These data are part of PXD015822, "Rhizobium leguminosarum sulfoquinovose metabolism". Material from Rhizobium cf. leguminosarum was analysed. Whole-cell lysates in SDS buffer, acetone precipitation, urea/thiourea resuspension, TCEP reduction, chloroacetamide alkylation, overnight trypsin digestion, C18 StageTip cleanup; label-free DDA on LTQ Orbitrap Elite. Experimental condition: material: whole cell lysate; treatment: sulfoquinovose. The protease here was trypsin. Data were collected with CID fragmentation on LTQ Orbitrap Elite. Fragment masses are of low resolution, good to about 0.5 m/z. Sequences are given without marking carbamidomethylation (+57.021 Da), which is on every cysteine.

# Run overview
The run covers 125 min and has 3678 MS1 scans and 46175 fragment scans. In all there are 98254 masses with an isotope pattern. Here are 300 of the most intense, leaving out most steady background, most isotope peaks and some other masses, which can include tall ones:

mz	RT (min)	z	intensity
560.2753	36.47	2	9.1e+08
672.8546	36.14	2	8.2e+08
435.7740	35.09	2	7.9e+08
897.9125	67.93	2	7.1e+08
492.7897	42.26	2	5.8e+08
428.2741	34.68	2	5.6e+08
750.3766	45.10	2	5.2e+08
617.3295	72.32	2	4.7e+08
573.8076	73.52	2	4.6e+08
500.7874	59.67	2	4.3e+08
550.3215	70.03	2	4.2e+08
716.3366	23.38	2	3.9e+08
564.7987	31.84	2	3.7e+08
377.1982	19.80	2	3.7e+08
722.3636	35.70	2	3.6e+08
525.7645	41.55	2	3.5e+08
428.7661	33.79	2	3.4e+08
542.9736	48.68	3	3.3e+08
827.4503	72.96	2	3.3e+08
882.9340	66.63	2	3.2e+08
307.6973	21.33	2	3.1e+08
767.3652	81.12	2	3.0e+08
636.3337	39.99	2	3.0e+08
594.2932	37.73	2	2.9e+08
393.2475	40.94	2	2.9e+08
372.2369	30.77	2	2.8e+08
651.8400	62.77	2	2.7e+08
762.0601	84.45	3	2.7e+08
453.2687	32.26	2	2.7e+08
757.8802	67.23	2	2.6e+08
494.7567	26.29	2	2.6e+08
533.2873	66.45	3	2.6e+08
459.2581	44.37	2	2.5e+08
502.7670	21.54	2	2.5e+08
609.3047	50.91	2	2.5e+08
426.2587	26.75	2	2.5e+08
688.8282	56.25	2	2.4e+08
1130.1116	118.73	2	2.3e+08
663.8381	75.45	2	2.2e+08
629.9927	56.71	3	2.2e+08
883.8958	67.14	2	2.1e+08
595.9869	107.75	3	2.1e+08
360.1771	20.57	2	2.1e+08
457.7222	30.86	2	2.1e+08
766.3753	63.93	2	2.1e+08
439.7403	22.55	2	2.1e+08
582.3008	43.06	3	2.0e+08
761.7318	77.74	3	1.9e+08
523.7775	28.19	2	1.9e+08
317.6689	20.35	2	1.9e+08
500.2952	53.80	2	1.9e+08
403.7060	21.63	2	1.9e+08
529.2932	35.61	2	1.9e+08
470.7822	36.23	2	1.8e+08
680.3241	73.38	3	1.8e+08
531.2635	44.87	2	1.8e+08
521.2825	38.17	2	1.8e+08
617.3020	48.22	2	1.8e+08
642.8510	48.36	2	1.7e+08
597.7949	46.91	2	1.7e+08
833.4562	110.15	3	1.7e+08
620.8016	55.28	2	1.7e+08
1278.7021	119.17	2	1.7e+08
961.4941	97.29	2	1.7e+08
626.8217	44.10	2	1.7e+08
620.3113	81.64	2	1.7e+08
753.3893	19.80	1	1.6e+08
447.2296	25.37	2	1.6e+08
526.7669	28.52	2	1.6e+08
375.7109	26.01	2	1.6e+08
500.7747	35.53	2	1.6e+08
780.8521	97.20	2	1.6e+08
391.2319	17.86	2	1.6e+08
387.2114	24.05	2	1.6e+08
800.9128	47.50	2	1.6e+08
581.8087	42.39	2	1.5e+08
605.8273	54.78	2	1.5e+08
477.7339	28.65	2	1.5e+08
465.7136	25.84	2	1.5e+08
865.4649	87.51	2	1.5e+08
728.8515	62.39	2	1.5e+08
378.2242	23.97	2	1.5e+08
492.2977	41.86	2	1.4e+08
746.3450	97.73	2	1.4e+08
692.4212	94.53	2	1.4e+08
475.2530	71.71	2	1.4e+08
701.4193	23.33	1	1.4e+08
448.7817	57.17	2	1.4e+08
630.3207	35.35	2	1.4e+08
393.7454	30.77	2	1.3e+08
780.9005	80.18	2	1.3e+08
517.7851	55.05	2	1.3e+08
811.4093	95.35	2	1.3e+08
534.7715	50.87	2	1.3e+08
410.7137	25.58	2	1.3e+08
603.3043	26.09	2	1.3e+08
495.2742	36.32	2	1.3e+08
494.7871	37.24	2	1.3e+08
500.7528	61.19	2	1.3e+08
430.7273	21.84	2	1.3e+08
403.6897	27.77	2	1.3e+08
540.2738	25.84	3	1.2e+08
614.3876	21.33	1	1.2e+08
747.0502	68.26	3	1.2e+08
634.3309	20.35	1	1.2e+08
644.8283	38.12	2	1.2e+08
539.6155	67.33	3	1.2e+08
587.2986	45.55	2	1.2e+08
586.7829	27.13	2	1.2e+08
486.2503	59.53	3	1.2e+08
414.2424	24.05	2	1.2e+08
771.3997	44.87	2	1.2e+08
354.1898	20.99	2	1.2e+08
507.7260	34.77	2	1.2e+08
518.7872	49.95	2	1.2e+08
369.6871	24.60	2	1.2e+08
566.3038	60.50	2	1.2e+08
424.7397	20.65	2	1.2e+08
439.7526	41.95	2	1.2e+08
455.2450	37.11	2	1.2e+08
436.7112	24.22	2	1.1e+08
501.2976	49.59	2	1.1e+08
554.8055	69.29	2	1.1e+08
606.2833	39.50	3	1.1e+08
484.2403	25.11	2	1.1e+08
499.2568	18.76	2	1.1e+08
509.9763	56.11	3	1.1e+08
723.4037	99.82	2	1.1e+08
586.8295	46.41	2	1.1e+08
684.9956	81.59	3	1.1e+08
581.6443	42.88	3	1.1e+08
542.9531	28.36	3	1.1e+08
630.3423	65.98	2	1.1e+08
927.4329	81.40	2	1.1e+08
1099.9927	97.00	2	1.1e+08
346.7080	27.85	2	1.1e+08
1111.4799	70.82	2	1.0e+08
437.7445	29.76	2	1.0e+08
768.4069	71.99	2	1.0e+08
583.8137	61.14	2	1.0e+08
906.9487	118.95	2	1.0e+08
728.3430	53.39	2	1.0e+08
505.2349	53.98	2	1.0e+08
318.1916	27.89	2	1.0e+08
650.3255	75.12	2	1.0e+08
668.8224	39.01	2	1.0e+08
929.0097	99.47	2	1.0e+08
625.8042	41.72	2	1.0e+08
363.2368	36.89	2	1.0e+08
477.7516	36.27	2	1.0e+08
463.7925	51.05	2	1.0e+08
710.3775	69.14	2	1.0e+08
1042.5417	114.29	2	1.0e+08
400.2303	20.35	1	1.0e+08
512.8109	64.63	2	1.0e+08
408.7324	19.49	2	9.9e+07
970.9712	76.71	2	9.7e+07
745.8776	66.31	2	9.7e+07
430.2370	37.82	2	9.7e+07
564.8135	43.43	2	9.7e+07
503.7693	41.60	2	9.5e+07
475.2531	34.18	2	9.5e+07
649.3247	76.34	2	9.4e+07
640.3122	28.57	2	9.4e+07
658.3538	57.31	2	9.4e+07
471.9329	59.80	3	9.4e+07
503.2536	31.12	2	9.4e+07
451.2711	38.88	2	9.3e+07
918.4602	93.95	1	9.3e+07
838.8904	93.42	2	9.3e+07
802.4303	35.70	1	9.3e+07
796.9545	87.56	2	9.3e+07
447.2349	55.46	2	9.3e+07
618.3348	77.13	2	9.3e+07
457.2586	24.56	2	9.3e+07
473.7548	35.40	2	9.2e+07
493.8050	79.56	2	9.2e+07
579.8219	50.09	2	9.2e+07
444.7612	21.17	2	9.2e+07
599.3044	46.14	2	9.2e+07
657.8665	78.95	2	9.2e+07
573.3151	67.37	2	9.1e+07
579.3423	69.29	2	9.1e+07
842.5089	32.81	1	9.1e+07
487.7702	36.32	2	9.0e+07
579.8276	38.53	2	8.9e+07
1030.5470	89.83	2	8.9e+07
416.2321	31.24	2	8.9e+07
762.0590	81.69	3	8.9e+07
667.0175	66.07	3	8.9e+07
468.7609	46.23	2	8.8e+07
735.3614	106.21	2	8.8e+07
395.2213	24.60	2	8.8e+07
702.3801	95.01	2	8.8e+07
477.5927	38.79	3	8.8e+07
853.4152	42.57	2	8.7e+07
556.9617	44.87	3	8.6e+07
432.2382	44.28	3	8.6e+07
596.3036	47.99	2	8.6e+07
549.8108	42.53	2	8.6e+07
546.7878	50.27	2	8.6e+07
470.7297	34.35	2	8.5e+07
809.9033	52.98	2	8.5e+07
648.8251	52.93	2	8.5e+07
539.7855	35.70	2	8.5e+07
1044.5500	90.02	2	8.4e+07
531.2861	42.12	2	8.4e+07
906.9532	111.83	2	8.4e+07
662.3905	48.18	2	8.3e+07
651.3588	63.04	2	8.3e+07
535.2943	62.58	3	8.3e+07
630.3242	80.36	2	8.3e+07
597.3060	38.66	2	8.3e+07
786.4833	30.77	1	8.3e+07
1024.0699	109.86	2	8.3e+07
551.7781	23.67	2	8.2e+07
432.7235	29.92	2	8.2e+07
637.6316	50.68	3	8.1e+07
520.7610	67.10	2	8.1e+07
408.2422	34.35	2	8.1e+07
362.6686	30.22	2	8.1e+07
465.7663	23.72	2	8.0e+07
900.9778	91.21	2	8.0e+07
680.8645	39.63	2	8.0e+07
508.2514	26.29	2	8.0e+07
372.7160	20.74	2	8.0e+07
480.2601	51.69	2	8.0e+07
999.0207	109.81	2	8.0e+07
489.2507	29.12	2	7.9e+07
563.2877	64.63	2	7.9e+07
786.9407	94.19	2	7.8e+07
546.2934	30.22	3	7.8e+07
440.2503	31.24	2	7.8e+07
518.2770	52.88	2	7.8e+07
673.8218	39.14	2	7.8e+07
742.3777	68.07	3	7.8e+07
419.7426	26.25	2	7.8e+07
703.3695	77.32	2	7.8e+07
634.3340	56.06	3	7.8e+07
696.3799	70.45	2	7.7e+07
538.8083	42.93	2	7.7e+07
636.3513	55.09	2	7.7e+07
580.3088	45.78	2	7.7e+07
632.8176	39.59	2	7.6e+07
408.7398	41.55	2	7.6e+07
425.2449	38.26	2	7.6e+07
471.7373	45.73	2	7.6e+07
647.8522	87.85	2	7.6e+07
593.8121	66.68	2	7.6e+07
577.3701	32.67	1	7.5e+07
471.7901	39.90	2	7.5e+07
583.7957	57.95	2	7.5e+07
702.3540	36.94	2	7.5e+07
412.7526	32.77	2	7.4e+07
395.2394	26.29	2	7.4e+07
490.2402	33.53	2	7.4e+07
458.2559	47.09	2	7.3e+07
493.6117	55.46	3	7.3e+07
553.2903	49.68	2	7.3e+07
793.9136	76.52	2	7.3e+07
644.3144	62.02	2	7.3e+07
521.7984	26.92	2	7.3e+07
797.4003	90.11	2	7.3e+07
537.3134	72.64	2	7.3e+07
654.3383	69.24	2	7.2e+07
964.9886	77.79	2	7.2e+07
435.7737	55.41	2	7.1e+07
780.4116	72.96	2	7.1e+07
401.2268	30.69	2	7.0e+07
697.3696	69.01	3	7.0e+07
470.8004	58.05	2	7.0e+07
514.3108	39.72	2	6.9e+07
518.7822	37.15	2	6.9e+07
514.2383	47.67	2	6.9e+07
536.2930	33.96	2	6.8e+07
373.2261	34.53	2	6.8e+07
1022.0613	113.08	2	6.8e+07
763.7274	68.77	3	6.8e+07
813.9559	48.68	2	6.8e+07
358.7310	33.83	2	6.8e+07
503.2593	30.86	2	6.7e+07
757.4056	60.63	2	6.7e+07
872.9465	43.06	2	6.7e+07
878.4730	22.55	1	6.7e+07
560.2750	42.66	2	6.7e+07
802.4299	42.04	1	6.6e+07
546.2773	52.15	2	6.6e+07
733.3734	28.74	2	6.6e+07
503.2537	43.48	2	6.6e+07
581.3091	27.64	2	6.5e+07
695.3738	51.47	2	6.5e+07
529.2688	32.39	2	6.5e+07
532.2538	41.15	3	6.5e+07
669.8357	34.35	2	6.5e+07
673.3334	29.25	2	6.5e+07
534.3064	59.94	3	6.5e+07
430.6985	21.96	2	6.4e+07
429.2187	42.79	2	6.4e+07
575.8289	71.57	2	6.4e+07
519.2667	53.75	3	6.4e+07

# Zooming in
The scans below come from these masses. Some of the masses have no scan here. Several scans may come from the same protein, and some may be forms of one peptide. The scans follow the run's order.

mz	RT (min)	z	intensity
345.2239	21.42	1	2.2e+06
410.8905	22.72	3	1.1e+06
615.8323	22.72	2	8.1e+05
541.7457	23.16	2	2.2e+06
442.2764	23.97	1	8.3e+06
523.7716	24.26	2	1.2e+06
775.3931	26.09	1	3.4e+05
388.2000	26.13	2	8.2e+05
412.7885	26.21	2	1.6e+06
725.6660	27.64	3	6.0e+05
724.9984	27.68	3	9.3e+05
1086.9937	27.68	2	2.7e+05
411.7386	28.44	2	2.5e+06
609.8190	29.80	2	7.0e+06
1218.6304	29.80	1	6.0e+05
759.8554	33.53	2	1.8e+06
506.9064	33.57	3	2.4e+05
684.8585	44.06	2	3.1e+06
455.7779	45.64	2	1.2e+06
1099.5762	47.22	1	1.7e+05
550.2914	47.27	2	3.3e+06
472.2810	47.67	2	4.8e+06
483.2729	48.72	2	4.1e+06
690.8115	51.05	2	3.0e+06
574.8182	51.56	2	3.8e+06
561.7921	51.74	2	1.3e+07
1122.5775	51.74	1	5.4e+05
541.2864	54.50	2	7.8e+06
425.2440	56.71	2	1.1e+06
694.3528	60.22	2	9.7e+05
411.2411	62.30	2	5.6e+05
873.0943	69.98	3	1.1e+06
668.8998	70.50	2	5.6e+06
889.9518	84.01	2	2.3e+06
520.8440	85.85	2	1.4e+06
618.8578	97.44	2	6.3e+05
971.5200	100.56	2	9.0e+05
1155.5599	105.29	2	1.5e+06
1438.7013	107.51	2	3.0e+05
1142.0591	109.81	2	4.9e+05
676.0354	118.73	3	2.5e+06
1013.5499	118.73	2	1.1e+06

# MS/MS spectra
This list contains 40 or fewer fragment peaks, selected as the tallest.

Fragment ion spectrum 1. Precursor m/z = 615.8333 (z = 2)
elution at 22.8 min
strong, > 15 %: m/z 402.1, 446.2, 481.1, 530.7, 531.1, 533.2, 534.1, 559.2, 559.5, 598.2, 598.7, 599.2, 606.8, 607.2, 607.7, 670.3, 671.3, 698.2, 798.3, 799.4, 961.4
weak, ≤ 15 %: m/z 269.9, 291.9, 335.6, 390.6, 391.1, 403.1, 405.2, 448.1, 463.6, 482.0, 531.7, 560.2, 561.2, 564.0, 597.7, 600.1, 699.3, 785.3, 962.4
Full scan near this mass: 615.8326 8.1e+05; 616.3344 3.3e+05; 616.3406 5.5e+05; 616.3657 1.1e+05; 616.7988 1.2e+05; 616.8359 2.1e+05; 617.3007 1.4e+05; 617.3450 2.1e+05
Peaks accounted for: 335.6: y6 2+ | 390.6: y7-H2O 2+ | 405.2: a4 | 446.2: y4 | 481.1: y8 2+ | 530.7: y9 2+ | 533.2: y5 | 534.1: y5 isotope | 559.2: y10 2+ | 606.8: parent-H2O 2+ | 670.3: y6 | 671.3: y6 isotope | 698.2: b6 | 785.3: b7 | 798.3: y7 | 799.4: y7 isotope | 961.4: y8 | 962.4: y8 isotope
Best candidate: IGVYQHSTVAR - 99%
From: mannose-1-phosphate guanylyltransferase (HLI17_26455, A0A7Y2R9R7, Rhizobium laguerreae)

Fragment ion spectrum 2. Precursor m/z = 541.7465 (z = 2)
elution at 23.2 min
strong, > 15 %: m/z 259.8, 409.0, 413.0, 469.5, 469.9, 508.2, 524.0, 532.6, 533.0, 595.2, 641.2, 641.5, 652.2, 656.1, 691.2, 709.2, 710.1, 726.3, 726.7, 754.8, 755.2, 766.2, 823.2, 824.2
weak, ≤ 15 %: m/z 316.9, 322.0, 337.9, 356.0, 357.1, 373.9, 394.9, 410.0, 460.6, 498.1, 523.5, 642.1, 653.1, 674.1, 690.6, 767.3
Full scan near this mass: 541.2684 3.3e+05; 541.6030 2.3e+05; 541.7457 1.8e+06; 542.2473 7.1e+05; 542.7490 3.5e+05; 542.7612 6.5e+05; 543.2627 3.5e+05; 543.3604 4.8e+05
Peaks accounted for: 259.8: b3 | 316.9: b4 | 322.0: y2 | 356.0: b5-H2O | 373.9: b5 | 409.0: y3 | 410.0: y3 isotope | 413.0: b6-H2O | 469.5: y10 2+ | 498.1: y11 2+ | 508.2: y4 | 532.6: parent-H2O 2+ | 595.2: y5 | 652.2: y6 | 653.1: y6 isotope | 656.1: b9-H2O | 674.1: b9 | 691.2: y7-H2O | 709.2: y7 | 710.1: y7 isotope | 766.2: y8 | 767.3: y8 isotope | 823.2: y9 | 824.2: y9 isotope
Best candidate: SGDGGGGSVSFR - 99%
From: GTPase Obg (obgE, A0A444I4F0, Rhizobium leguminosarum)

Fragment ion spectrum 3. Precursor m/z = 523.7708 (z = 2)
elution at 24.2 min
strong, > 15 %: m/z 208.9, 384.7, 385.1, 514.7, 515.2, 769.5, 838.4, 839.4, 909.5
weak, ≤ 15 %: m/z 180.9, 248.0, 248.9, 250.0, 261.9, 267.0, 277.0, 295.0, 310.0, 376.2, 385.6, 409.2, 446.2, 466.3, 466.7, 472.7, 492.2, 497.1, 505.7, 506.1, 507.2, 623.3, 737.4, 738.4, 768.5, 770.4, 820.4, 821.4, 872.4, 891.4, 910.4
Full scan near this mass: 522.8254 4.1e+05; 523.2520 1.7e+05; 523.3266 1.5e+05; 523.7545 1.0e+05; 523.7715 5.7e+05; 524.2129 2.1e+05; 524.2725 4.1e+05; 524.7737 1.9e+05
Peaks accounted for: 208.9: b2 | 409.2: y3 | 514.7: parent-H2O 2+ | 623.3: y5 | 737.4: y6 | 738.4: y6 isotope | 820.4: y7-H2O | 838.4: y7 | 839.4: y7 isotope | 872.4: b8 | 891.4: y8-H2O | 909.5: y8 | 910.4: y8 isotope
Best candidate: HATNTLFSR - 99%
From: mannose-1-phosphate guanylyltransferase (HLI17_26455, A0A7Y2R9R7, Rhizobium laguerreae)

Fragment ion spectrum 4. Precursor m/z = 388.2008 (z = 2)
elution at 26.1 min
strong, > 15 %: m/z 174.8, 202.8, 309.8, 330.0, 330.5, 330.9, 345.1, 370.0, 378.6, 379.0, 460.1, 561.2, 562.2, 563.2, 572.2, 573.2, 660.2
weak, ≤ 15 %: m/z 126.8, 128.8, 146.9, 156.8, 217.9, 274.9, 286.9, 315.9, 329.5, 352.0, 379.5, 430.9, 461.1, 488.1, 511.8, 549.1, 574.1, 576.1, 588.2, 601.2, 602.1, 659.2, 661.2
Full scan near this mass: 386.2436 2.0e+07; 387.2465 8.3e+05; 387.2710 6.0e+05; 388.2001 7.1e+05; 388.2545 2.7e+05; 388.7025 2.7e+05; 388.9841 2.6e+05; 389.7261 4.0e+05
Peaks accounted for: 174.8: a2 or y1 | 202.8: b2 | 315.9: b3 | 345.1: y3 | 379.0: parent-H2O 2+ | 430.9: b4 | 460.1: y4 | 461.1: y4 isotope | 488.1: b5 | 573.2: y5 | 574.1: y5 isotope | 601.2: b6
Best candidate: SDIDGLR - 95%
From: mannose-1-phosphate guanylyltransferase (HLI17_26455, A0A7Y2R9R7, Rhizobium laguerreae)

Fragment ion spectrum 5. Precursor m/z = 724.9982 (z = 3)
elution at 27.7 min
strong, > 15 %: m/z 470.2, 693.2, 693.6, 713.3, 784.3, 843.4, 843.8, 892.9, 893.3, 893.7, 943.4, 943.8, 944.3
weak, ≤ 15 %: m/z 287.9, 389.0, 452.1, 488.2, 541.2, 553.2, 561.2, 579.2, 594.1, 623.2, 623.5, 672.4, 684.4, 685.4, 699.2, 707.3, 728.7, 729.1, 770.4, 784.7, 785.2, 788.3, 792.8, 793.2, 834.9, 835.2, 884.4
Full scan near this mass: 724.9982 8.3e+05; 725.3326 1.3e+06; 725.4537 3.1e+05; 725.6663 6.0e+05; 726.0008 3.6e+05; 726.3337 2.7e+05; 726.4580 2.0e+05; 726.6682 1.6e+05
Peaks accounted for: 287.9: b3 | 389.0: b4 | 470.2: b5-H2O | 488.2: b5 | 561.2: a6 | 594.1: y10 2+ | 693.2: y12 2+ | 699.2: b7-H2O | 728.7: y13 2+ | 784.3: y14-NH3 2+ or y14-H2O 2+ | 788.3: b8 | 793.2: y14 2+ | 843.8: y15 2+ | 893.3: y16 2+ | 943.8: y17 2+
Best candidate: TGETVTQAPTGTEDHEAICR - 90%
From: mannose-1-phosphate guanylyltransferase (HLI17_26455, A0A7Y2R9R7, Rhizobium laguerreae)

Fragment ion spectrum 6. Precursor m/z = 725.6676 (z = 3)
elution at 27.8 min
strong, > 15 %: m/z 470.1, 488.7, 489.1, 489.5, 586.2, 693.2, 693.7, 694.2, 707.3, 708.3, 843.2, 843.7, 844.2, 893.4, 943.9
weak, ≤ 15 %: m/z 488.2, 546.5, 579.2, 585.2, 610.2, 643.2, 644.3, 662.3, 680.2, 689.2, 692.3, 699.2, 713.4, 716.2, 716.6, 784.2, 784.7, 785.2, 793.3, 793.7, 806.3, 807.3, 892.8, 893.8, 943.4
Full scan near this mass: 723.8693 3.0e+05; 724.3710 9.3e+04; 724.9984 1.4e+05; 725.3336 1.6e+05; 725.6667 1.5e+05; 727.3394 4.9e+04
Peaks accounted for: 488.2: b5 | 693.2: y12 2+ | 785.2: y6 | 793.3: y14 2+ | 843.7: y15 2+ | 893.4: y16 2+ | 943.9: y17 2+
Best candidate: TGETVTQAPTGTEDHEAICR selected as M+2 - 90%
From: mannose-1-phosphate guanylyltransferase (HLI17_26455, A0A7Y2R9R7, Rhizobium laguerreae)

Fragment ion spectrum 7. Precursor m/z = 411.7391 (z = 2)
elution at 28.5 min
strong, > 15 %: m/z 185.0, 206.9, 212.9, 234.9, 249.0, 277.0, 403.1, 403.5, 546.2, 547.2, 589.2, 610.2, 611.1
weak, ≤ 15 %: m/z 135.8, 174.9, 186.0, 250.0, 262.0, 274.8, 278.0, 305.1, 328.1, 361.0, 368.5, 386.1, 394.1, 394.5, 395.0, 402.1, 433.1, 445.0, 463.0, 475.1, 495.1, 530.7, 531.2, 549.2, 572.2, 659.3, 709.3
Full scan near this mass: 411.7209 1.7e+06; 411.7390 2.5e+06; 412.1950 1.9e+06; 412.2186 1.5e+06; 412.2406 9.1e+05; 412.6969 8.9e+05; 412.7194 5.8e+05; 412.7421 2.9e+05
Peaks accounted for: 249.0: a2 | 277.0: b2 | 305.1: y3 | 403.5: parent-NH3 2+ | 433.1: y4 | 546.2: y5 | 547.2: y5 isotope | 659.3: y6
Best candidate: YLLQTGK - 55%; alternatively something unlisted - 45%
From: a variant or close relative of mannose-1-phosphate guanylyltransferase (HLI17_26455, A0A7Y2R9R7, Rhizobium laguerreae), if the peptide is right

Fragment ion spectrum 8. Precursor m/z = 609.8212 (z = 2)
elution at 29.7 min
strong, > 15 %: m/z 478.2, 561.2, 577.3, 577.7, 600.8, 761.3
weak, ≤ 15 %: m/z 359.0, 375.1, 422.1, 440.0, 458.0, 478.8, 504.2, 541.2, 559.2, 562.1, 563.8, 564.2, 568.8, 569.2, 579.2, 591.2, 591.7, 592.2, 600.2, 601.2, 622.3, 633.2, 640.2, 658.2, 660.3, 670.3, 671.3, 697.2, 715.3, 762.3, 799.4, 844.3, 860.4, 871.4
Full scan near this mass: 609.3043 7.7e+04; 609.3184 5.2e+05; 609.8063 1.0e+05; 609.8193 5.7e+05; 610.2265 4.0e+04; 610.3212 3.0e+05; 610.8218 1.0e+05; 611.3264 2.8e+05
Peaks accounted for: 359.0: b4 | 375.1: y3 | 440.0: b5-H2O | 458.0: b5 | 504.2: y4 | 541.2: b6-H2O | 559.2: b6 | 561.2: y5 | 562.1: y5 isotope | 600.8: parent-H2O 2+ | 640.2: b7-H2O | 658.2: b7 | 660.3: y6 | 697.2: b8-H2O | 715.3: b8 | 761.3: y7 | 762.3: y7 isotope | 844.3: b9 | 860.4: y8
Best candidate: GTAEVTVGETVR - 99%
From: a variant or close relative of mannose-1-phosphate guanylyltransferase (HLI17_26455, A0A7Y2R9R7, Rhizobium laguerreae)

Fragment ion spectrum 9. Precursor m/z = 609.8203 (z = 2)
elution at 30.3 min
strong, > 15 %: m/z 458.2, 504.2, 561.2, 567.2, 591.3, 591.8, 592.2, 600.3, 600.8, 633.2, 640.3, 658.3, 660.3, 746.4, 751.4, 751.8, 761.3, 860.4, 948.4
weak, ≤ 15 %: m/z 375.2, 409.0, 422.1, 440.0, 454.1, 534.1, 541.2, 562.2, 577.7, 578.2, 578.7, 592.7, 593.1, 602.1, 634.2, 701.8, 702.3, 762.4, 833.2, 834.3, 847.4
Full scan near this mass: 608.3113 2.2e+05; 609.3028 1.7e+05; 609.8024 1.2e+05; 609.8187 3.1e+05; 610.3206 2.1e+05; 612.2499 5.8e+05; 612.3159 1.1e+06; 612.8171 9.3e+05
The same precursor as scan 8. The peaks in common include scan 8's b5, b7, y3, y4, y5, y6, y7 and y8.
Peaks accounted for: 375.2: y3 | 458.2: b5 | 504.2: y4 | 541.2: b6-H2O | 561.2: y5 | 562.2: y5 isotope | 600.3: parent-H2O 2+ | 640.3: b7-H2O | 658.3: b7 | 660.3: y6 | 761.3: y7 | 762.4: y7 isotope | 860.4: y8
Best candidate: GTAEVTVGETVR - 99%
From: a variant or close relative of mannose-1-phosphate guanylyltransferase (HLI17_26455, A0A7Y2R9R7, Rhizobium laguerreae)

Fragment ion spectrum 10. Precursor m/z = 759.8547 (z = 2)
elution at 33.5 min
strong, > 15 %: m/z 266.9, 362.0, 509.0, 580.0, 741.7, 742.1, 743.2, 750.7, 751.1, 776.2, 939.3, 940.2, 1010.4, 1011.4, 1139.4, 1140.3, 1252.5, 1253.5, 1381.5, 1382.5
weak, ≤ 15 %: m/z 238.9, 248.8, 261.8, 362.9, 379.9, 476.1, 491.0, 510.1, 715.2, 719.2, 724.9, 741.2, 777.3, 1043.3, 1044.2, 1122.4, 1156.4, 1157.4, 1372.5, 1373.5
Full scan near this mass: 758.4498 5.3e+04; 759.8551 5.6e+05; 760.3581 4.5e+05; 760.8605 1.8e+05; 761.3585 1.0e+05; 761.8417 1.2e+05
Peaks accounted for: 238.9: a2 | 248.8: b2-H2O | 261.8: y2 | 266.9: b2 | 362.0: b3-H2O | 362.9: b3-H2O isotope | 379.9: b3 | 476.1: y4 | 491.0: b4-H2O | 509.0: b4 | 510.1: b4 isotope | 580.0: b5 | 715.2: a6 | 719.2: y6 | 743.2: b6 | 750.7: parent-H2O 2+ | 776.2: y7 | 777.3: y7 isotope | 939.3: y8 | 940.2: y8 isotope | 1010.4: y9 | 1011.4: y9 isotope | 1043.3: b9 | 1044.2: b9 isotope | 1122.4: y10-NH3 | 1139.4: y10 | 1140.3: y10 isotope | 1156.4: b10 | 1157.4: b10 isotope | 1252.5: y11 | 1253.5: y11 isotope | 1372.5: b12 | 1373.5: b12 isotope | 1381.5: y12 | 1382.5: y12 isotope
Best candidate: HELEAYGNELTDK - 99%
From: GTPase Obg (obgE, A0A444I4F0, Rhizobium leguminosarum)

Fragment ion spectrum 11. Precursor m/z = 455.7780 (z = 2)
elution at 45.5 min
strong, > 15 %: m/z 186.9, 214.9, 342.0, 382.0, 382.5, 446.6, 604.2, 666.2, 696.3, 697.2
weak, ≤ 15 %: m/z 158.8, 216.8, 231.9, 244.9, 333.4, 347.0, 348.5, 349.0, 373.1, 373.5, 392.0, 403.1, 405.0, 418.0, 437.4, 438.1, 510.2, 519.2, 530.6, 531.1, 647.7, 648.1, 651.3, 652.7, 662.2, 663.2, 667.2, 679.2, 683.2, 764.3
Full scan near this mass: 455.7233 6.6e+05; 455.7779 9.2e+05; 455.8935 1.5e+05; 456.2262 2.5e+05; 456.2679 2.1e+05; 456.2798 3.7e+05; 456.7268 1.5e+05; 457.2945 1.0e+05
Peaks accounted for: 158.8: W immonium | 186.9: a2 | 214.9: b2 | 348.5: y5 2+ | 373.1: a3 | 446.6: parent-H2O 2+ | 510.2: y4 | 651.3: b5 | 679.2: y5-NH3 | 696.3: y5 | 697.2: y5 isotope | 764.3: b6
Best candidate: TIWLHLK - 65%; alternatively something unlisted - 35%
From: GTPase Obg (obgE, A0A444I4F0, Rhizobium leguminosarum), if the peptide is right

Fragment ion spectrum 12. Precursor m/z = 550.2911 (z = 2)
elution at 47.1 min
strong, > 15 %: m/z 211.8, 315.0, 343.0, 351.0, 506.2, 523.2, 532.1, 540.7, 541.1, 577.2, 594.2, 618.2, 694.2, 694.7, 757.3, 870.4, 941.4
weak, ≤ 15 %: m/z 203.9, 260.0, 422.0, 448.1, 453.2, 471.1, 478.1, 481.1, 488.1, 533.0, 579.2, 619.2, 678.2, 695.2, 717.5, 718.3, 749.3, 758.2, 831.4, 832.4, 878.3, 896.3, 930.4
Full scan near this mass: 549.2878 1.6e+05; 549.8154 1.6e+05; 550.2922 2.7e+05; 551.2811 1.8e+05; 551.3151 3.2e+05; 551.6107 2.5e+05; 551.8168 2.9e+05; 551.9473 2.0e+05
Peaks accounted for: 203.9: y2 | 315.0: a4 | 343.0: b4 | 351.0: y3 | 422.0: y4 | 471.1: y9 2+ | 478.1: a5 | 488.1: b5-H2O | 506.2: b5 | 523.2: y5 | 541.1: parent-H2O 2+ | 577.2: b6 | 594.2: y6 | 678.2: b7 | 749.3: b8 | 757.3: y7 | 758.2: y7 isotope | 870.4: y8 | 878.3: b9-H2O | 896.3: b9 | 941.4: y9
Best candidate: ASALYATAFGK - 99%
From: mannose-1-phosphate guanylyltransferase (HLI17_26455, A0A7Y2R9R7, Rhizobium laguerreae)

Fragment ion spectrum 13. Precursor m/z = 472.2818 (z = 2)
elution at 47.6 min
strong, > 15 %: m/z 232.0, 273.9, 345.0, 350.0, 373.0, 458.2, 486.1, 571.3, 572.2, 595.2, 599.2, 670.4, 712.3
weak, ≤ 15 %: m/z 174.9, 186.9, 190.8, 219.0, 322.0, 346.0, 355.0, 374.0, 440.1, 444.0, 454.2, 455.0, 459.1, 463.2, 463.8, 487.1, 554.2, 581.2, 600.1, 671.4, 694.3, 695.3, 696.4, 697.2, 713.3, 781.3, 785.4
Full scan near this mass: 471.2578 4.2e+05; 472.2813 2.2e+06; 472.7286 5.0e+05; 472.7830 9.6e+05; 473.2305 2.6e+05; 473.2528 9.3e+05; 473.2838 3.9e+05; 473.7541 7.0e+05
Peaks accounted for: 174.9: y1 | 232.0: y2 | 273.9: b3 | 345.0: y3 | 355.0: b4-H2O | 373.0: b4 | 374.0: b4 isotope | 458.2: y4 | 459.1: y4 isotope | 463.2: parent-H2O 2+ | 486.1: b5 | 487.1: b5 isotope | 554.2: y5-NH3 | 571.3: y5 | 572.2: y5 isotope | 581.2: b6-H2O | 599.2: b6 | 600.1: b6 isotope | 670.4: y6 | 671.4: y6 isotope | 694.3: b7-H2O | 695.3: b7-NH3 | 712.3: b7 | 713.3: b7 isotope | 785.4: y7
Best candidate: TGDVILIGR - 99%
From: mannose-1-phosphate guanylyltransferase (HLI17_26455, A0A7Y2R9R7, Rhizobium laguerreae)

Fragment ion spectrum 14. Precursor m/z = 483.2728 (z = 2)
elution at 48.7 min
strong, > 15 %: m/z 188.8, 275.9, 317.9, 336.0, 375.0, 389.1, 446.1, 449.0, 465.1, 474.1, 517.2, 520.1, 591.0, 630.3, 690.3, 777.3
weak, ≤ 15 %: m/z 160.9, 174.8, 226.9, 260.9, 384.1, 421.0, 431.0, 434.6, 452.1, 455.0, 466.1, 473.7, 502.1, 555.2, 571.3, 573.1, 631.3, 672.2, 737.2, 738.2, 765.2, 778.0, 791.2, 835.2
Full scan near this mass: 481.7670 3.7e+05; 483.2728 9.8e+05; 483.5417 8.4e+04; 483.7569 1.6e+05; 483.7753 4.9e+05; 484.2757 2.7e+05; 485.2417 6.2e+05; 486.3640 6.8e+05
Peaks accounted for: 160.9: a2 | 174.8: y1 | 188.8: b2 | 275.9: y2 | 317.9: b3-H2O | 336.0: b3 | 375.0: y3 | 389.1: y7 2+ | 421.0: a4 | 431.0: b4-H2O | 446.1: y4 | 449.0: b4 | 474.1: parent-H2O 2+ | 502.1: b5-H2O | 517.2: y5 | 520.1: b5 | 573.1: b6-H2O | 591.0: b6 | 630.3: y6 | 631.3: y6 isotope | 672.2: b7-H2O | 690.3: b7 | 777.3: y7 | 791.2: b8
Best candidate: STFLAAVTR - 99%
From: GTPase Obg (obgE, A0A444I4F0, Rhizobium leguminosarum)

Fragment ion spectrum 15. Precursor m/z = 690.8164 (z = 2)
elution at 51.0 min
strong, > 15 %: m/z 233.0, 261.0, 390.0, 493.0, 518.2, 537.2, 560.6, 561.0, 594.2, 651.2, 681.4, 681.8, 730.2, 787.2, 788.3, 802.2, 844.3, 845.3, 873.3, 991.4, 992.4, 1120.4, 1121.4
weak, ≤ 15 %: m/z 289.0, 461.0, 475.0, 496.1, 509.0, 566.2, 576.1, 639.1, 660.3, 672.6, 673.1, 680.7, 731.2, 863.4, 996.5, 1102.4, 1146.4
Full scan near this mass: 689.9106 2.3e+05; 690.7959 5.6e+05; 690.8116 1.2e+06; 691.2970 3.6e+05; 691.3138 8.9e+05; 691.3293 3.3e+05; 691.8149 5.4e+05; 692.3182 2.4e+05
Peaks accounted for: 233.0: a2 | 261.0: b2 | 289.0: y3 | 390.0: b3 | 461.0: y5 | 496.1: y11 2+ | 518.2: y6 | 537.2: b4 | 560.6: y12 2+ | 566.2: a5 | 576.1: b5-H2O | 594.2: b5 | 651.2: b6 | 681.8: parent-H2O 2+ | 730.2: y8 | 731.2: y8 isotope | 787.2: y9 | 788.3: y9 isotope | 844.3: y10 | 845.3: y10 isotope | 863.4: b8 | 991.4: y11 | 992.4: y11 isotope | 1102.4: y12-H2O | 1120.4: y12 | 1121.4: y12 isotope
Best candidate: FIEFGGPDGGDGGR - 90%
From: GTPase Obg (obgE, A0A444I4F0, Rhizobium leguminosarum)

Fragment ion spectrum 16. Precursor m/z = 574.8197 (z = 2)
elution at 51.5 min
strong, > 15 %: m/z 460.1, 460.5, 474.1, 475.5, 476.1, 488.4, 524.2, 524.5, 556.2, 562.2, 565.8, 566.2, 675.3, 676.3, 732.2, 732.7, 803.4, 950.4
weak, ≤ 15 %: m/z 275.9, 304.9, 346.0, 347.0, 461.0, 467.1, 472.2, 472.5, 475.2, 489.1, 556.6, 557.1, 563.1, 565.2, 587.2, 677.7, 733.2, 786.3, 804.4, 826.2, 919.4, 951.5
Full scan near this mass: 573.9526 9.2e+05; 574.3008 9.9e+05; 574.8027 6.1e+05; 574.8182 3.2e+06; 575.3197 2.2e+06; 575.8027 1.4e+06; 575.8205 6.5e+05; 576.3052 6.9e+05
Peaks accounted for: 346.0: b3 | 474.1: b4 | 475.2: y5 | 524.2: y10 2+ | 562.2: y6 | 563.1: y6 isotope | 565.8: parent-H2O 2+ | 587.2: b5 | 675.3: y7 | 676.3: y7 isotope | 803.4: y8 | 804.4: y8 isotope | 826.2: b8-H2O | 950.4: y9 | 951.5: y9 isotope
Best candidate: TPFQISAVTGK - 99%
From: GTPase Obg (obgE, A0A444I4F0, Rhizobium leguminosarum)

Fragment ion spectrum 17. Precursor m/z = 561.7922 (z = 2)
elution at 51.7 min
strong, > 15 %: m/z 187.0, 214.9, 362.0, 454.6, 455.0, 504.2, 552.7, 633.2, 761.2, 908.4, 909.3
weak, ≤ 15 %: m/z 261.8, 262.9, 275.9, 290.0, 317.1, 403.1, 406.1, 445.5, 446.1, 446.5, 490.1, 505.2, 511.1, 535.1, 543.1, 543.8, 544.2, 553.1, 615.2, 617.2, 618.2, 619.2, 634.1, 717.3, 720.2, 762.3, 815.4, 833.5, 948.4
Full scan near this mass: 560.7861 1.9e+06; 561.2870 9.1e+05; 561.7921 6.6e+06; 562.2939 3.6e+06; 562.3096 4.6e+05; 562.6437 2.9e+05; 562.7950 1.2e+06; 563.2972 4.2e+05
Peaks accounted for: 187.0: a2 | 214.9: b2 | 290.0: y2 | 317.1: y5 2+ | 362.0: b3 | 403.1: y3 | 446.1: y7-H2O 2+ or y7-NH3 2+ | 454.6: y7 2+ | 490.1: b4 | 504.2: y4 | 505.2: y4 isotope | 511.1: y8 2+ | 552.7: parent-H2O 2+ | 615.2: y5-H2O | 619.2: b5 | 633.2: y5 | 634.1: y5 isotope | 720.2: b6 | 761.2: y6 | 762.3: y6 isotope | 815.4: b7-H2O | 908.4: y7 | 909.3: y7 isotope | 948.4: b8
Best candidate: TLFQETLDR - 99%
From: mannose-1-phosphate guanylyltransferase (HLI17_26455, A0A7Y2R9R7, Rhizobium laguerreae)

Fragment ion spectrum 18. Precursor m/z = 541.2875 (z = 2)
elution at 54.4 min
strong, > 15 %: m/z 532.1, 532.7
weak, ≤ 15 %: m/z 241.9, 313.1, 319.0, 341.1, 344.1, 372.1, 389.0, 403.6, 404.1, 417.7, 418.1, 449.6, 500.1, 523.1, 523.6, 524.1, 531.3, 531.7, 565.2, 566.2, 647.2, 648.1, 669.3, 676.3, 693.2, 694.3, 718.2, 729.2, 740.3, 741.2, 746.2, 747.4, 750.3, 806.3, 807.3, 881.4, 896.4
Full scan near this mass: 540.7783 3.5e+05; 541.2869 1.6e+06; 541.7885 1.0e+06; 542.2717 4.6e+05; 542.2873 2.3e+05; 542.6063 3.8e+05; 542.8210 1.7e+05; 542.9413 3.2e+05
Peaks accounted for: 319.0: y3 | 372.1: b3-NH3 | 403.6: y7 2+ | 418.1: y4 | 500.1: b4-NH3 | 532.1: parent-H2O 2+ | 565.2: y5 | 566.2: y5 isotope | 647.2: b5-NH3 | 648.1: b5-NH3 isotope | 693.2: y6 | 694.3: y6 isotope | 746.2: b6-NH3 | 747.4: b6-NH3 isotope | 806.3: y7
Best candidate: QFIQFVGDK - 98%
From: mannose-1-phosphate guanylyltransferase (HLI17_26455, A0A7Y2R9R7, Rhizobium laguerreae)

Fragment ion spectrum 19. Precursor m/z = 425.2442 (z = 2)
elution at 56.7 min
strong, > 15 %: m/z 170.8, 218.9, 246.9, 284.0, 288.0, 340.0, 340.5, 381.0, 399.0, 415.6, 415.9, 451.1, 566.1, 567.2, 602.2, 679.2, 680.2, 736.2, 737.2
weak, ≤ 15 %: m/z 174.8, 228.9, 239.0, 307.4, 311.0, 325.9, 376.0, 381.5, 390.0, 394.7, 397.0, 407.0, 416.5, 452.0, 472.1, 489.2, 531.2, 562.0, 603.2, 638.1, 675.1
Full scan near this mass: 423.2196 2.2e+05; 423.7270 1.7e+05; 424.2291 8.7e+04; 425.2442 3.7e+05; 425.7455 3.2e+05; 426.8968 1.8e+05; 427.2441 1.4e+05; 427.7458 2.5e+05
Peaks accounted for: 170.8: b2 | 174.8: y1 | 284.0: b3 | 288.0: y2 | 340.0: y5 2+ | 381.0: b4-H2O | 399.0: b4 | 415.9: parent-H2O 2+ | 451.1: y3 | 452.0: y3 isotope | 562.0: b5 | 566.1: y4 | 567.2: y4 isotope | 675.1: b6 | 679.2: y5 | 680.2: y5 isotope | 736.2: y6 | 737.2: y6 isotope
Best candidate: LGLDYLR - 95%
From: Isomerase (A4A59_13230, A0A154IMY8, Rhizobium leguminosarum)

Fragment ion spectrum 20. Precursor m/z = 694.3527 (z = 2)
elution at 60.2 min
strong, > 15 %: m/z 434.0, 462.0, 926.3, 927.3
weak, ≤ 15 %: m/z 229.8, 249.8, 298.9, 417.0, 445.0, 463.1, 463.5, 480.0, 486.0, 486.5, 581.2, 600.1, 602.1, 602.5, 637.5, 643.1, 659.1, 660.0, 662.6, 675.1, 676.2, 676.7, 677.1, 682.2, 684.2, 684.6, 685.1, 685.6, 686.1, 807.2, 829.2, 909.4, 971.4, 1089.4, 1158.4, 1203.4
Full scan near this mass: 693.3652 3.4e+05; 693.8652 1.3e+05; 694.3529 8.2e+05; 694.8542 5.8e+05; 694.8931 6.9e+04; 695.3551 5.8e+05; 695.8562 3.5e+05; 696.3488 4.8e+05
Peaks accounted for: 229.8: y2 | 298.9: b3 | 434.0: a4 | 445.0: b4-NH3 | 462.0: b4 | 463.5: y8 2+ | 480.0: y4 | 581.2: y5 | 602.1: y10 2+ | 682.2: y6 | 807.2: b7 | 829.2: y7 | 909.4: y8-NH3 | 926.3: y8 | 927.3: y8 isotope | 1089.4: y9 | 1158.4: b10 | 1203.4: y10
Best candidate: IANYPFTTLHPN - 99%
From: GTPase Obg (obgE, A0A444I4F0, Rhizobium leguminosarum)

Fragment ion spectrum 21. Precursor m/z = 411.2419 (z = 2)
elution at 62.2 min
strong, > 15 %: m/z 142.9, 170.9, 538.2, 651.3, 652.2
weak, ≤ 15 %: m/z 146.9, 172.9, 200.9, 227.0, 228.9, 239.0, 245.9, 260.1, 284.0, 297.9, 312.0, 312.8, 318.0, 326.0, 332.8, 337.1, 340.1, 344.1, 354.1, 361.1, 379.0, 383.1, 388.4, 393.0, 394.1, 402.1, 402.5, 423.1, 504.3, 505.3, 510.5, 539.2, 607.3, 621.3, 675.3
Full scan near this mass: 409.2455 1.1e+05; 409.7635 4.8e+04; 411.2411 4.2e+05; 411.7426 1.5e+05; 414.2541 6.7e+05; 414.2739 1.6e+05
Peaks accounted for: 142.9: a2 | 146.9: y1 | 170.9: b2 | 284.0: b3 | 326.0: y5 2+ | 402.1: parent-H2O 2+ | 423.1: y3 | 538.2: y4 | 539.2: y4 isotope | 651.3: y5 | 652.2: y5 isotope | 675.3: b6
Best candidate: GLIDYIK - 70%; alternatively AVIYVEK - 10%; alternatively something unlisted - 20%

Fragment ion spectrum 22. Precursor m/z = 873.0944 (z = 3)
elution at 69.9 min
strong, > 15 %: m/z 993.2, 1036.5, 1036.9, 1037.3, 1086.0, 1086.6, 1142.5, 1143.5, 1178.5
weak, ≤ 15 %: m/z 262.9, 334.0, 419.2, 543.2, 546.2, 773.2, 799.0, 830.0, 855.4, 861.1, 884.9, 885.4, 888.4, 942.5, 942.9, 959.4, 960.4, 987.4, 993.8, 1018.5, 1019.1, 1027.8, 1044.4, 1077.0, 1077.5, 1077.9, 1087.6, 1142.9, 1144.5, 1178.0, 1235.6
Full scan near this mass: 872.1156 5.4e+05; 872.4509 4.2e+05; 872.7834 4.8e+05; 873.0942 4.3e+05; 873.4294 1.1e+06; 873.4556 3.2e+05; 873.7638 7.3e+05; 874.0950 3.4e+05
Peaks accounted for: 262.9: b2 | 334.0: b3 | 419.2: a4 | 543.2: y5 | 546.2: b5 | 773.2: y7 | 799.0: y15 2+ | 830.0: b16 2+ | 884.9: y17 2+ | 942.9: y18 2+ | 959.4: y9 | 960.4: y9 isotope | 987.4: b19 2+ | 993.2: y19 2+ | 1027.8: y20-H2O 2+ | 1036.9: y20 2+ | 1077.0: y21-H2O 2+ | 1086.0: y21 2+ | 1142.5: y22 2+ | 1178.5: y23 2+ | 1235.6: y24 2+
Best candidate: FDAIVSTDGDGDRPLVADETGTPLR - 99%
From: mannose-1-phosphate guanylyltransferase (HLI17_26455, A0A7Y2R9R7, Rhizobium laguerreae)

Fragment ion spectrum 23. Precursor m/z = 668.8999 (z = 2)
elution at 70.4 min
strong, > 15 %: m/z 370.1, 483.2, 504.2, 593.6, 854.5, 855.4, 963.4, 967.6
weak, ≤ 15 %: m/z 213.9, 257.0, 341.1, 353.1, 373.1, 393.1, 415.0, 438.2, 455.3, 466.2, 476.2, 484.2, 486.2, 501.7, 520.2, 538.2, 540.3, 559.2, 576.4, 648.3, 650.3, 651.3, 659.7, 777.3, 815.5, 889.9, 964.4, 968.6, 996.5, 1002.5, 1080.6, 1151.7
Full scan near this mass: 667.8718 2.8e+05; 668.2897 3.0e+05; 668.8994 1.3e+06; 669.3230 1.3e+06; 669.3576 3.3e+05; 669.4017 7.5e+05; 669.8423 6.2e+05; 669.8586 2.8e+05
Peaks accounted for: 257.0: b3 | 353.1: b4-NH3 | 370.1: b4 | 455.3: a5 | 466.2: b5-NH3 | 483.2: b5 | 576.4: y12 2+ | 659.7: parent-H2O 2+ | 854.5: y9 | 855.4: y9 isotope | 967.6: y10 | 968.6: y10 isotope | 1002.5: b11-H2O | 1080.6: y11 | 1151.7: y12
Best candidate: NAALLPQGALAGLK - 90%
From: mannose-1-phosphate guanylyltransferase (HLI17_26455, A0A7Y2R9R7, Rhizobium laguerreae)

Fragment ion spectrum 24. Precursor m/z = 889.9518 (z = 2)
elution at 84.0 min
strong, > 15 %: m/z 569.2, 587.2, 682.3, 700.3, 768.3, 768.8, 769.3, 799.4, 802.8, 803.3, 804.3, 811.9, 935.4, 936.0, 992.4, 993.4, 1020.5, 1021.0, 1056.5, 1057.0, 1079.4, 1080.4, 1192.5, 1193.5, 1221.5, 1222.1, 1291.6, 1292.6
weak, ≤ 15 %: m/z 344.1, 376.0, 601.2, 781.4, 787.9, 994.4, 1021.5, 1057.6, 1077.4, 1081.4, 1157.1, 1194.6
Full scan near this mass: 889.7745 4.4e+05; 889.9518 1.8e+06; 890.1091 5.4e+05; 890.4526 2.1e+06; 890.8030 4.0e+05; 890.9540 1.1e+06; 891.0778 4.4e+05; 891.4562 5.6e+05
Peaks accounted for: 376.0: y4 | 569.2: b6-H2O | 587.2: b6 | 682.3: b7-H2O | 700.3: b7 | 768.8: y15 2+ | 802.8: y16-H2O 2+ | 804.3: y8 | 811.9: y16 2+ | 935.4: y9 | 992.4: y10 | 993.4: y10 isotope | 1079.4: y11 | 1080.4: y11 isotope | 1192.5: y12 | 1193.5: y12 isotope | 1291.6: y13 | 1292.6: y13 isotope
Best candidate: VGSPFVISGMEEAVTAGK - 99%
From: mannose-1-phosphate guanylyltransferase (HLI17_26455, A0A7Y2R9R7, Rhizobium laguerreae)

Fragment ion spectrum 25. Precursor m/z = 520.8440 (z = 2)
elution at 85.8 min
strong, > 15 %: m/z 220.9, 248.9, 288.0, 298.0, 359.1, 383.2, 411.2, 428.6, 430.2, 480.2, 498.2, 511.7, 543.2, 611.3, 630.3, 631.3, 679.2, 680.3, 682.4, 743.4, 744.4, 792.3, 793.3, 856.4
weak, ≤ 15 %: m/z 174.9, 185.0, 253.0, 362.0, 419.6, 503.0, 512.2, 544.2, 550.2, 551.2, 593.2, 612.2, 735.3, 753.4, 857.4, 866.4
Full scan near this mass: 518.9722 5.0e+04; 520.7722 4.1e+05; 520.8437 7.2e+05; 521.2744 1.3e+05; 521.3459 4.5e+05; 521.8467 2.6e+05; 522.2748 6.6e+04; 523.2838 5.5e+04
Peaks accounted for: 174.9: y1 | 185.0: b2 | 288.0: y2 | 298.0: b3 | 359.1: y3 | 383.2: a4 | 411.2: b4 | 428.6: y8 2+ | 430.2: y4 | 480.2: b5-H2O | 498.2: b5 | 511.7: parent-H2O 2+ | 543.2: y5 | 544.2: y5 isotope | 593.2: b6-H2O | 611.3: b6 | 612.2: b6 isotope | 630.3: y6 | 631.3: y6 isotope | 682.4: b7 | 735.3: b8-H2O | 743.4: y7 | 744.4: y7 isotope | 753.4: b8 | 856.4: y8 | 857.4: y8 isotope | 866.4: b9
Best candidate: LAILSLAAIR - 99%
From: mannose-1-phosphate guanylyltransferase (HLI17_26455, A0A7Y2R9R7, Rhizobium laguerreae)

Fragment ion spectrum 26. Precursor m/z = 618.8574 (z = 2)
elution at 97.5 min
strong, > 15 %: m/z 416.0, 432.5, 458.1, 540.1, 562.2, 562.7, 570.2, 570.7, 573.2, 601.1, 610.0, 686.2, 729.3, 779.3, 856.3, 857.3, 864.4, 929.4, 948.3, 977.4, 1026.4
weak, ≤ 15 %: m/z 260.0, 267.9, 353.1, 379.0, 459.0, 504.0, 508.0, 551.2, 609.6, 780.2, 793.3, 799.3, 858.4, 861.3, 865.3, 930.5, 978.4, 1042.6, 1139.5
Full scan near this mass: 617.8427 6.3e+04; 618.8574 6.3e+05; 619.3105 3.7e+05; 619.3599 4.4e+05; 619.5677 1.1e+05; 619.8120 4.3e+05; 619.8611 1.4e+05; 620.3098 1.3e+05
Peaks accounted for: 267.9: b3 | 353.1: a4 | 458.1: y3 | 459.0: y3 isotope | 551.2: b6 | 562.2: y10 2+ | 573.2: y4 | 610.0: parent-H2O 2+ | 686.2: y5 | 779.3: b8 | 780.2: b8 isotope | 799.3: y6 | 856.3: y7 | 857.3: y7 isotope | 1026.4: y9
Best candidate: LPGLGLIDWPR - 95%; alternatively LPGLGLLDWPR - 5%
From: Isomerase (A4A59_13230, A0A154IMY8, Rhizobium leguminosarum)

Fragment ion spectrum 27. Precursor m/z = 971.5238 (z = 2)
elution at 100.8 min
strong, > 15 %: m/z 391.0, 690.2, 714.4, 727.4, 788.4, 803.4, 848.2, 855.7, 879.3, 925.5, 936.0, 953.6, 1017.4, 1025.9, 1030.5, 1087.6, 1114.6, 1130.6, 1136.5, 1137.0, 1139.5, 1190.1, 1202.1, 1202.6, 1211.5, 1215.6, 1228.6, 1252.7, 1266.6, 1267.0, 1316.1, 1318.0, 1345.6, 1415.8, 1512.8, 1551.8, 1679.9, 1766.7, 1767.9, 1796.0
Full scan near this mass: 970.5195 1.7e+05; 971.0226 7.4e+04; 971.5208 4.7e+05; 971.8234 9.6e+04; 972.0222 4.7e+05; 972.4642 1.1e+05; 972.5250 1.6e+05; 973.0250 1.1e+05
Peaks accounted for: 690.2: y6 | 803.4: y7 | 925.5: b9 | 936.0: y17 2+ | 1017.4: y9 | 1130.6: y10 | 1139.5: b11 | 1252.7: b12 | 1345.6: y12 | 1796.0: b17
Best candidate: AEIVALSQIDVLDDAELK - 90%
From: GTPase Obg (obgE, A0A444I4F0, Rhizobium leguminosarum)

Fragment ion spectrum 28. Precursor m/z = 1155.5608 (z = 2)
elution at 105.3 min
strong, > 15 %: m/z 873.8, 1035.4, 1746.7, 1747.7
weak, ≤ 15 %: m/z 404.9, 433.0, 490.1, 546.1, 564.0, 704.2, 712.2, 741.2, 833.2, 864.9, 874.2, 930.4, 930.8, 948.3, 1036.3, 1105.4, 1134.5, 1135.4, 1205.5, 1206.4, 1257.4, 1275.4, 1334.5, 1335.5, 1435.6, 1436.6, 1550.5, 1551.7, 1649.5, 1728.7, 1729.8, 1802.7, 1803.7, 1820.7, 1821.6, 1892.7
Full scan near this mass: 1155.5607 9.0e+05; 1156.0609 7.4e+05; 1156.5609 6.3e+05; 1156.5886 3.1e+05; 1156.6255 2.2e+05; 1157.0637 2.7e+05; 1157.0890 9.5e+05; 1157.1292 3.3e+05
Peaks accounted for: 433.0: b4-H2O | 490.1: y4 | 546.1: b5-H2O | 564.0: b5 | 704.2: y6 | 833.2: y7 | 864.9: y16-H2O 2+ | 873.8: y16 2+ | 930.8: y17 2+ | 948.3: y8 | 1035.4: y9 | 1036.3: y9 isotope | 1105.4: b10 | 1134.5: y10 | 1135.4: y10 isotope | 1205.5: y11 | 1206.4: y11 isotope | 1257.4: b12-H2O | 1275.4: b12 | 1435.6: y13 | 1436.6: y13 isotope | 1550.5: y14 | 1551.7: y14 isotope | 1649.5: y15 | 1728.7: y16-H2O | 1729.8: y16-NH3 | 1746.7: y16 | 1747.7: y16 isotope | 1802.7: b17-H2O | 1820.7: b17
Best candidate: SESFIPVDTEAVSDETIALMR - 99%
From: mannose-1-phosphate guanylyltransferase (HLI17_26455, A0A7Y2R9R7, Rhizobium laguerreae)

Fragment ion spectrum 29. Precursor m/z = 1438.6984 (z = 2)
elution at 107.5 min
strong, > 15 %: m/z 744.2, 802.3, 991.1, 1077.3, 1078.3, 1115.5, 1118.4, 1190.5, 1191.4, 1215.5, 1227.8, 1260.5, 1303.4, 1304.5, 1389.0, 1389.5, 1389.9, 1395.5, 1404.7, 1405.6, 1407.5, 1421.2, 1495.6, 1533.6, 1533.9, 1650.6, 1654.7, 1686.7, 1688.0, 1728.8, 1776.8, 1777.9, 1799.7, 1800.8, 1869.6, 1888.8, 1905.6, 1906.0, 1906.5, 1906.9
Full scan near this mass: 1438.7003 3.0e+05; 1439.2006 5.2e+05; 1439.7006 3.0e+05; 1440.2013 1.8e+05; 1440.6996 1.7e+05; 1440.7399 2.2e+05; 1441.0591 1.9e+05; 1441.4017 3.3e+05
Peaks accounted for: 802.3: y7 | 1077.3: y9 | 1078.3: y9 isotope | 1190.5: y10 | 1191.4: y10 isotope | 1215.5: b11 | 1389.0: y24 2+ | 1404.7: y12 | 1533.6: y13 | 1686.7: b15 | 1776.8: y15 | 1799.7: b16 | 1906.0: y16
Best candidate: VPVGTQIFEEDQETLICDLTVEGQR - 90%
From: GTPase Obg (obgE, A0A444I4F0, Rhizobium leguminosarum)

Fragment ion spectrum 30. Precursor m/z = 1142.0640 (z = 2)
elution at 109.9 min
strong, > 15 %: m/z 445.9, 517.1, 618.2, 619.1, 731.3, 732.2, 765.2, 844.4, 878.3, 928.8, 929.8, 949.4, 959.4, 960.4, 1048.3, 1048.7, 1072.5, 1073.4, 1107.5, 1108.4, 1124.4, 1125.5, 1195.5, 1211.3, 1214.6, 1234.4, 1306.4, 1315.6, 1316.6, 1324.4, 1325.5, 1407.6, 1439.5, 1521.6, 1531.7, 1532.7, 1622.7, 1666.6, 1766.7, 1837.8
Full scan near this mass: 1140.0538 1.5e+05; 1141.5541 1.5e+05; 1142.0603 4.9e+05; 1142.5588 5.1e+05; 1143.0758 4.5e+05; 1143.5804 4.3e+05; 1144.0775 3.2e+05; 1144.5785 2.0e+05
Peaks accounted for: 445.9: y4 | 517.1: y5 | 618.2: y6 | 619.1: y6 isotope | 731.3: y7 | 844.4: y8 | 959.4: y9 | 960.4: y9 isotope | 1072.5: y10 | 1073.4: y10 isotope | 1211.3: b11 | 1214.6: y12 | 1306.4: b12-H2O | 1315.6: y13 | 1316.6: y13 isotope | 1324.4: b12 | 1439.5: b13 | 1531.7: y15 | 1532.7: y15 isotope | 1766.7: b16 | 1837.8: b17
Best candidate: CYVEAESETAALDLLTAGLTR - 99%
From: a variant or close relative of mannose-1-phosphate guanylyltransferase (HLI17_26455, A0A7Y2R9R7, Rhizobium laguerreae)

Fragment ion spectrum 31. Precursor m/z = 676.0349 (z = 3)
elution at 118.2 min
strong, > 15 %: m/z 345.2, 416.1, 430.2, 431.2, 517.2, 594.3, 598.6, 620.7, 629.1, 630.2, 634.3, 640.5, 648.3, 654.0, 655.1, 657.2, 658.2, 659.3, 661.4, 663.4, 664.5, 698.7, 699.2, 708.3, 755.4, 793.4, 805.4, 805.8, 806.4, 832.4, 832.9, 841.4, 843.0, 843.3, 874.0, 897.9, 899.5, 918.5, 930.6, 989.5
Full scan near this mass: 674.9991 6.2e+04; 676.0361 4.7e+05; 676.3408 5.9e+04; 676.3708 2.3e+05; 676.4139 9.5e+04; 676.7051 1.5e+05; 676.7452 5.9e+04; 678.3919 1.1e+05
Peaks accounted for: 345.2: y3 | 416.1: y4 | 517.2: y5 | 594.3: y11 2+ | 598.6: b11 2+ | 630.2: y6 | 634.3: b12 2+ | 655.1: b6 | 698.7: b13 2+ | 755.4: b14 2+ | 793.4: y15 2+ | 805.8: b15 2+ | 841.4: b16 2+ | 843.0: y16 2+ | 897.9: b17 2+ | 899.5: y17 2+
Best candidate: DLLVDVLAHYGAEITALGR - 99%
From: mannose-1-phosphate guanylyltransferase (HLI17_26455, A0A7Y2R9R7, Rhizobium laguerreae)

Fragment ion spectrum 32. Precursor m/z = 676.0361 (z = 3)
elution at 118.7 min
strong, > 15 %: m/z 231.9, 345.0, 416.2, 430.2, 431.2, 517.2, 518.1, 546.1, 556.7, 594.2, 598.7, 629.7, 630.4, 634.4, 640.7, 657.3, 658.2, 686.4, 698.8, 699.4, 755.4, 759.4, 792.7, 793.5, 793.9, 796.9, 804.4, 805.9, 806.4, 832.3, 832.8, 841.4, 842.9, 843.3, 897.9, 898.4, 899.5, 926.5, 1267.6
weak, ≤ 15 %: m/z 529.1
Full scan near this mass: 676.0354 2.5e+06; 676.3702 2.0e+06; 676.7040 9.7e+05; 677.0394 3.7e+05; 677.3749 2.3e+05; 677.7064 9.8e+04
The same precursor as scan 31. Shared peaks include that scan's b17 2+, y3, y4, y5, y6, y11 2+, y15 2+ and y16 2+.
Peaks accounted for: 231.9: y2 | 345.0: y3 | 416.2: y4 | 517.2: y5 | 518.1: y5 isotope | 594.2: y11 2+ | 598.7: b11 2+ | 629.7: y12 2+ | 630.4: y6 | 634.4: b12 2+ | 686.4: y13 2+ | 698.8: b13 2+ | 755.4: b14 2+ | 759.4: y7 | 793.5: y15 2+ | 796.9: b15-H2O 2+ | 805.9: b15 2+ | 841.4: b16 2+ | 843.3: y16 2+ | 897.9: b17 2+ | 926.5: b18 2+ | 1267.6: b12
Best candidate: DLLVDVLAHYGAEITALGR - 99%
From: mannose-1-phosphate guanylyltransferase (HLI17_26455, A0A7Y2R9R7, Rhizobium laguerreae)

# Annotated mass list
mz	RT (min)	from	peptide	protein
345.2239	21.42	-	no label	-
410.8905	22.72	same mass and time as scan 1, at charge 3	IGVYQHSTVAR	mannose-1-phosphate guanylyltransferase (A0A7Y2R9R7)
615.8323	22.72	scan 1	IGVYQHSTVAR	mannose-1-phosphate guanylyltransferase (A0A7Y2R9R7)
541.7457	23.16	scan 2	SGDGGGGSVSFR	obgE
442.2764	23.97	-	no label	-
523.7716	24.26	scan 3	HATNTLFSR	mannose-1-phosphate guanylyltransferase (A0A7Y2R9R7)
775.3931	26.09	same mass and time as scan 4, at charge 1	SDIDGLR	mannose-1-phosphate guanylyltransferase (A0A7Y2R9R7)
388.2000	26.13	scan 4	SDIDGLR	mannose-1-phosphate guanylyltransferase (A0A7Y2R9R7)
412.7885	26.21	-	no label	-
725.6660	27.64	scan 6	TGETVTQAPTGTEDHEAICR selected as M+2	mannose-1-phosphate guanylyltransferase (A0A7Y2R9R7)
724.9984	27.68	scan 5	TGETVTQAPTGTEDHEAICR	mannose-1-phosphate guanylyltransferase (A0A7Y2R9R7)
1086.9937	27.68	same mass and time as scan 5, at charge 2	TGETVTQAPTGTEDHEAICR	mannose-1-phosphate guanylyltransferase (A0A7Y2R9R7)
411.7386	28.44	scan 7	YLLQTGK (uncertain)	a variant or close relative of mannose-1-phosphate guanylyltransferase (A0A7Y2R9R7), if the peptide is right
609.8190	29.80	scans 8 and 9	GTAEVTVGETVR	a variant or close relative of mannose-1-phosphate guanylyltransferase (A0A7Y2R9R7)
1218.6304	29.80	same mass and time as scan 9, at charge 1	GTAEVTVGETVR	a variant or close relative of mannose-1-phosphate guanylyltransferase (A0A7Y2R9R7)
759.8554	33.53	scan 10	HELEAYGNELTDK	obgE
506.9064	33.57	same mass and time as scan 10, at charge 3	HELEAYGNELTDK	obgE
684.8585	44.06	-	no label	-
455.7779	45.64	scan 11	TIWLHLK (uncertain)	obgE, if the peptide is right
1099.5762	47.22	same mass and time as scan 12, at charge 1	ASALYATAFGK	mannose-1-phosphate guanylyltransferase (A0A7Y2R9R7)
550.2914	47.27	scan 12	ASALYATAFGK	mannose-1-phosphate guanylyltransferase (A0A7Y2R9R7)
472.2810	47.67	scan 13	TGDVILIGR	mannose-1-phosphate guanylyltransferase (A0A7Y2R9R7)
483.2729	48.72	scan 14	STFLAAVTR	obgE
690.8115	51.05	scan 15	FIEFGGPDGGDGGR	obgE
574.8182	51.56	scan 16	TPFQISAVTGK	obgE
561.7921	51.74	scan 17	TLFQETLDR	mannose-1-phosphate guanylyltransferase (A0A7Y2R9R7)
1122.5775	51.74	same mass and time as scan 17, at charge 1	TLFQETLDR	mannose-1-phosphate guanylyltransferase (A0A7Y2R9R7)
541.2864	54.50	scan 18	QFIQFVGDK	mannose-1-phosphate guanylyltransferase (A0A7Y2R9R7)
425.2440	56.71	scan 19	LGLDYLR	Isomerase (A0A154IMY8)
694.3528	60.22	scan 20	IANYPFTTLHPN	obgE
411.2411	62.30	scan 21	GLIDYIK (uncertain)	-
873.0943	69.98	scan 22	FDAIVSTDGDGDRPLVADETGTPLR	mannose-1-phosphate guanylyltransferase (A0A7Y2R9R7)
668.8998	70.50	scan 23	NAALLPQGALAGLK	mannose-1-phosphate guanylyltransferase (A0A7Y2R9R7)
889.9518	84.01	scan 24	VGSPFVISGMEEAVTAGK	mannose-1-phosphate guanylyltransferase (A0A7Y2R9R7)
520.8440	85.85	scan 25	LAILSLAAIR	mannose-1-phosphate guanylyltransferase (A0A7Y2R9R7)
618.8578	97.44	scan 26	LPGLGLIDWPR	Isomerase (A0A154IMY8)
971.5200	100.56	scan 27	AEIVALSQIDVLDDAELK	obgE
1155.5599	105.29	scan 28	SESFIPVDTEAVSDETIALMR	mannose-1-phosphate guanylyltransferase (A0A7Y2R9R7)
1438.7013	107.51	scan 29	VPVGTQIFEEDQETLICDLTVEGQR	obgE
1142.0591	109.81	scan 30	CYVEAESETAALDLLTAGLTR	a variant or close relative of mannose-1-phosphate guanylyltransferase (A0A7Y2R9R7)
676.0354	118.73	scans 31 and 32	DLLVDVLAHYGAEITALGR	mannose-1-phosphate guanylyltransferase (A0A7Y2R9R7)
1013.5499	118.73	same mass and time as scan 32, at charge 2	DLLVDVLAHYGAEITALGR	mannose-1-phosphate guanylyltransferase (A0A7Y2R9R7)

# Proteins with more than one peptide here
- Scans 1, 3, 4, 5, 6, 8, 9, 12, 13, 17, 18, 22, 23, 24, 25, 28, 30, 31 and 32: 16 peptides of mannose-1-phosphate guanylyltransferase (HLI17_26455, A0A7Y2R9R7, Rhizobium laguerreae) or of its close relatives. Scan 7 may belong here too.
- Scans 2, 10, 14, 15, 16, 20, 27 and 29: 8 peptides of GTPase Obg (obgE, A0A444I4F0, Rhizobium leguminosarum). These scans cover residues 13-24, 28-41, 90-114, 173-181, 186-197, 260-290 and 303-313 of its 360 residues. Scan 11 may belong here too.
- Scans 19 and 26: 2 peptides of Isomerase (A4A59_13230, A0A154IMY8, Rhizobium leguminosarum). These scans cover residues 223-233 and 272-278 of its 284 residues.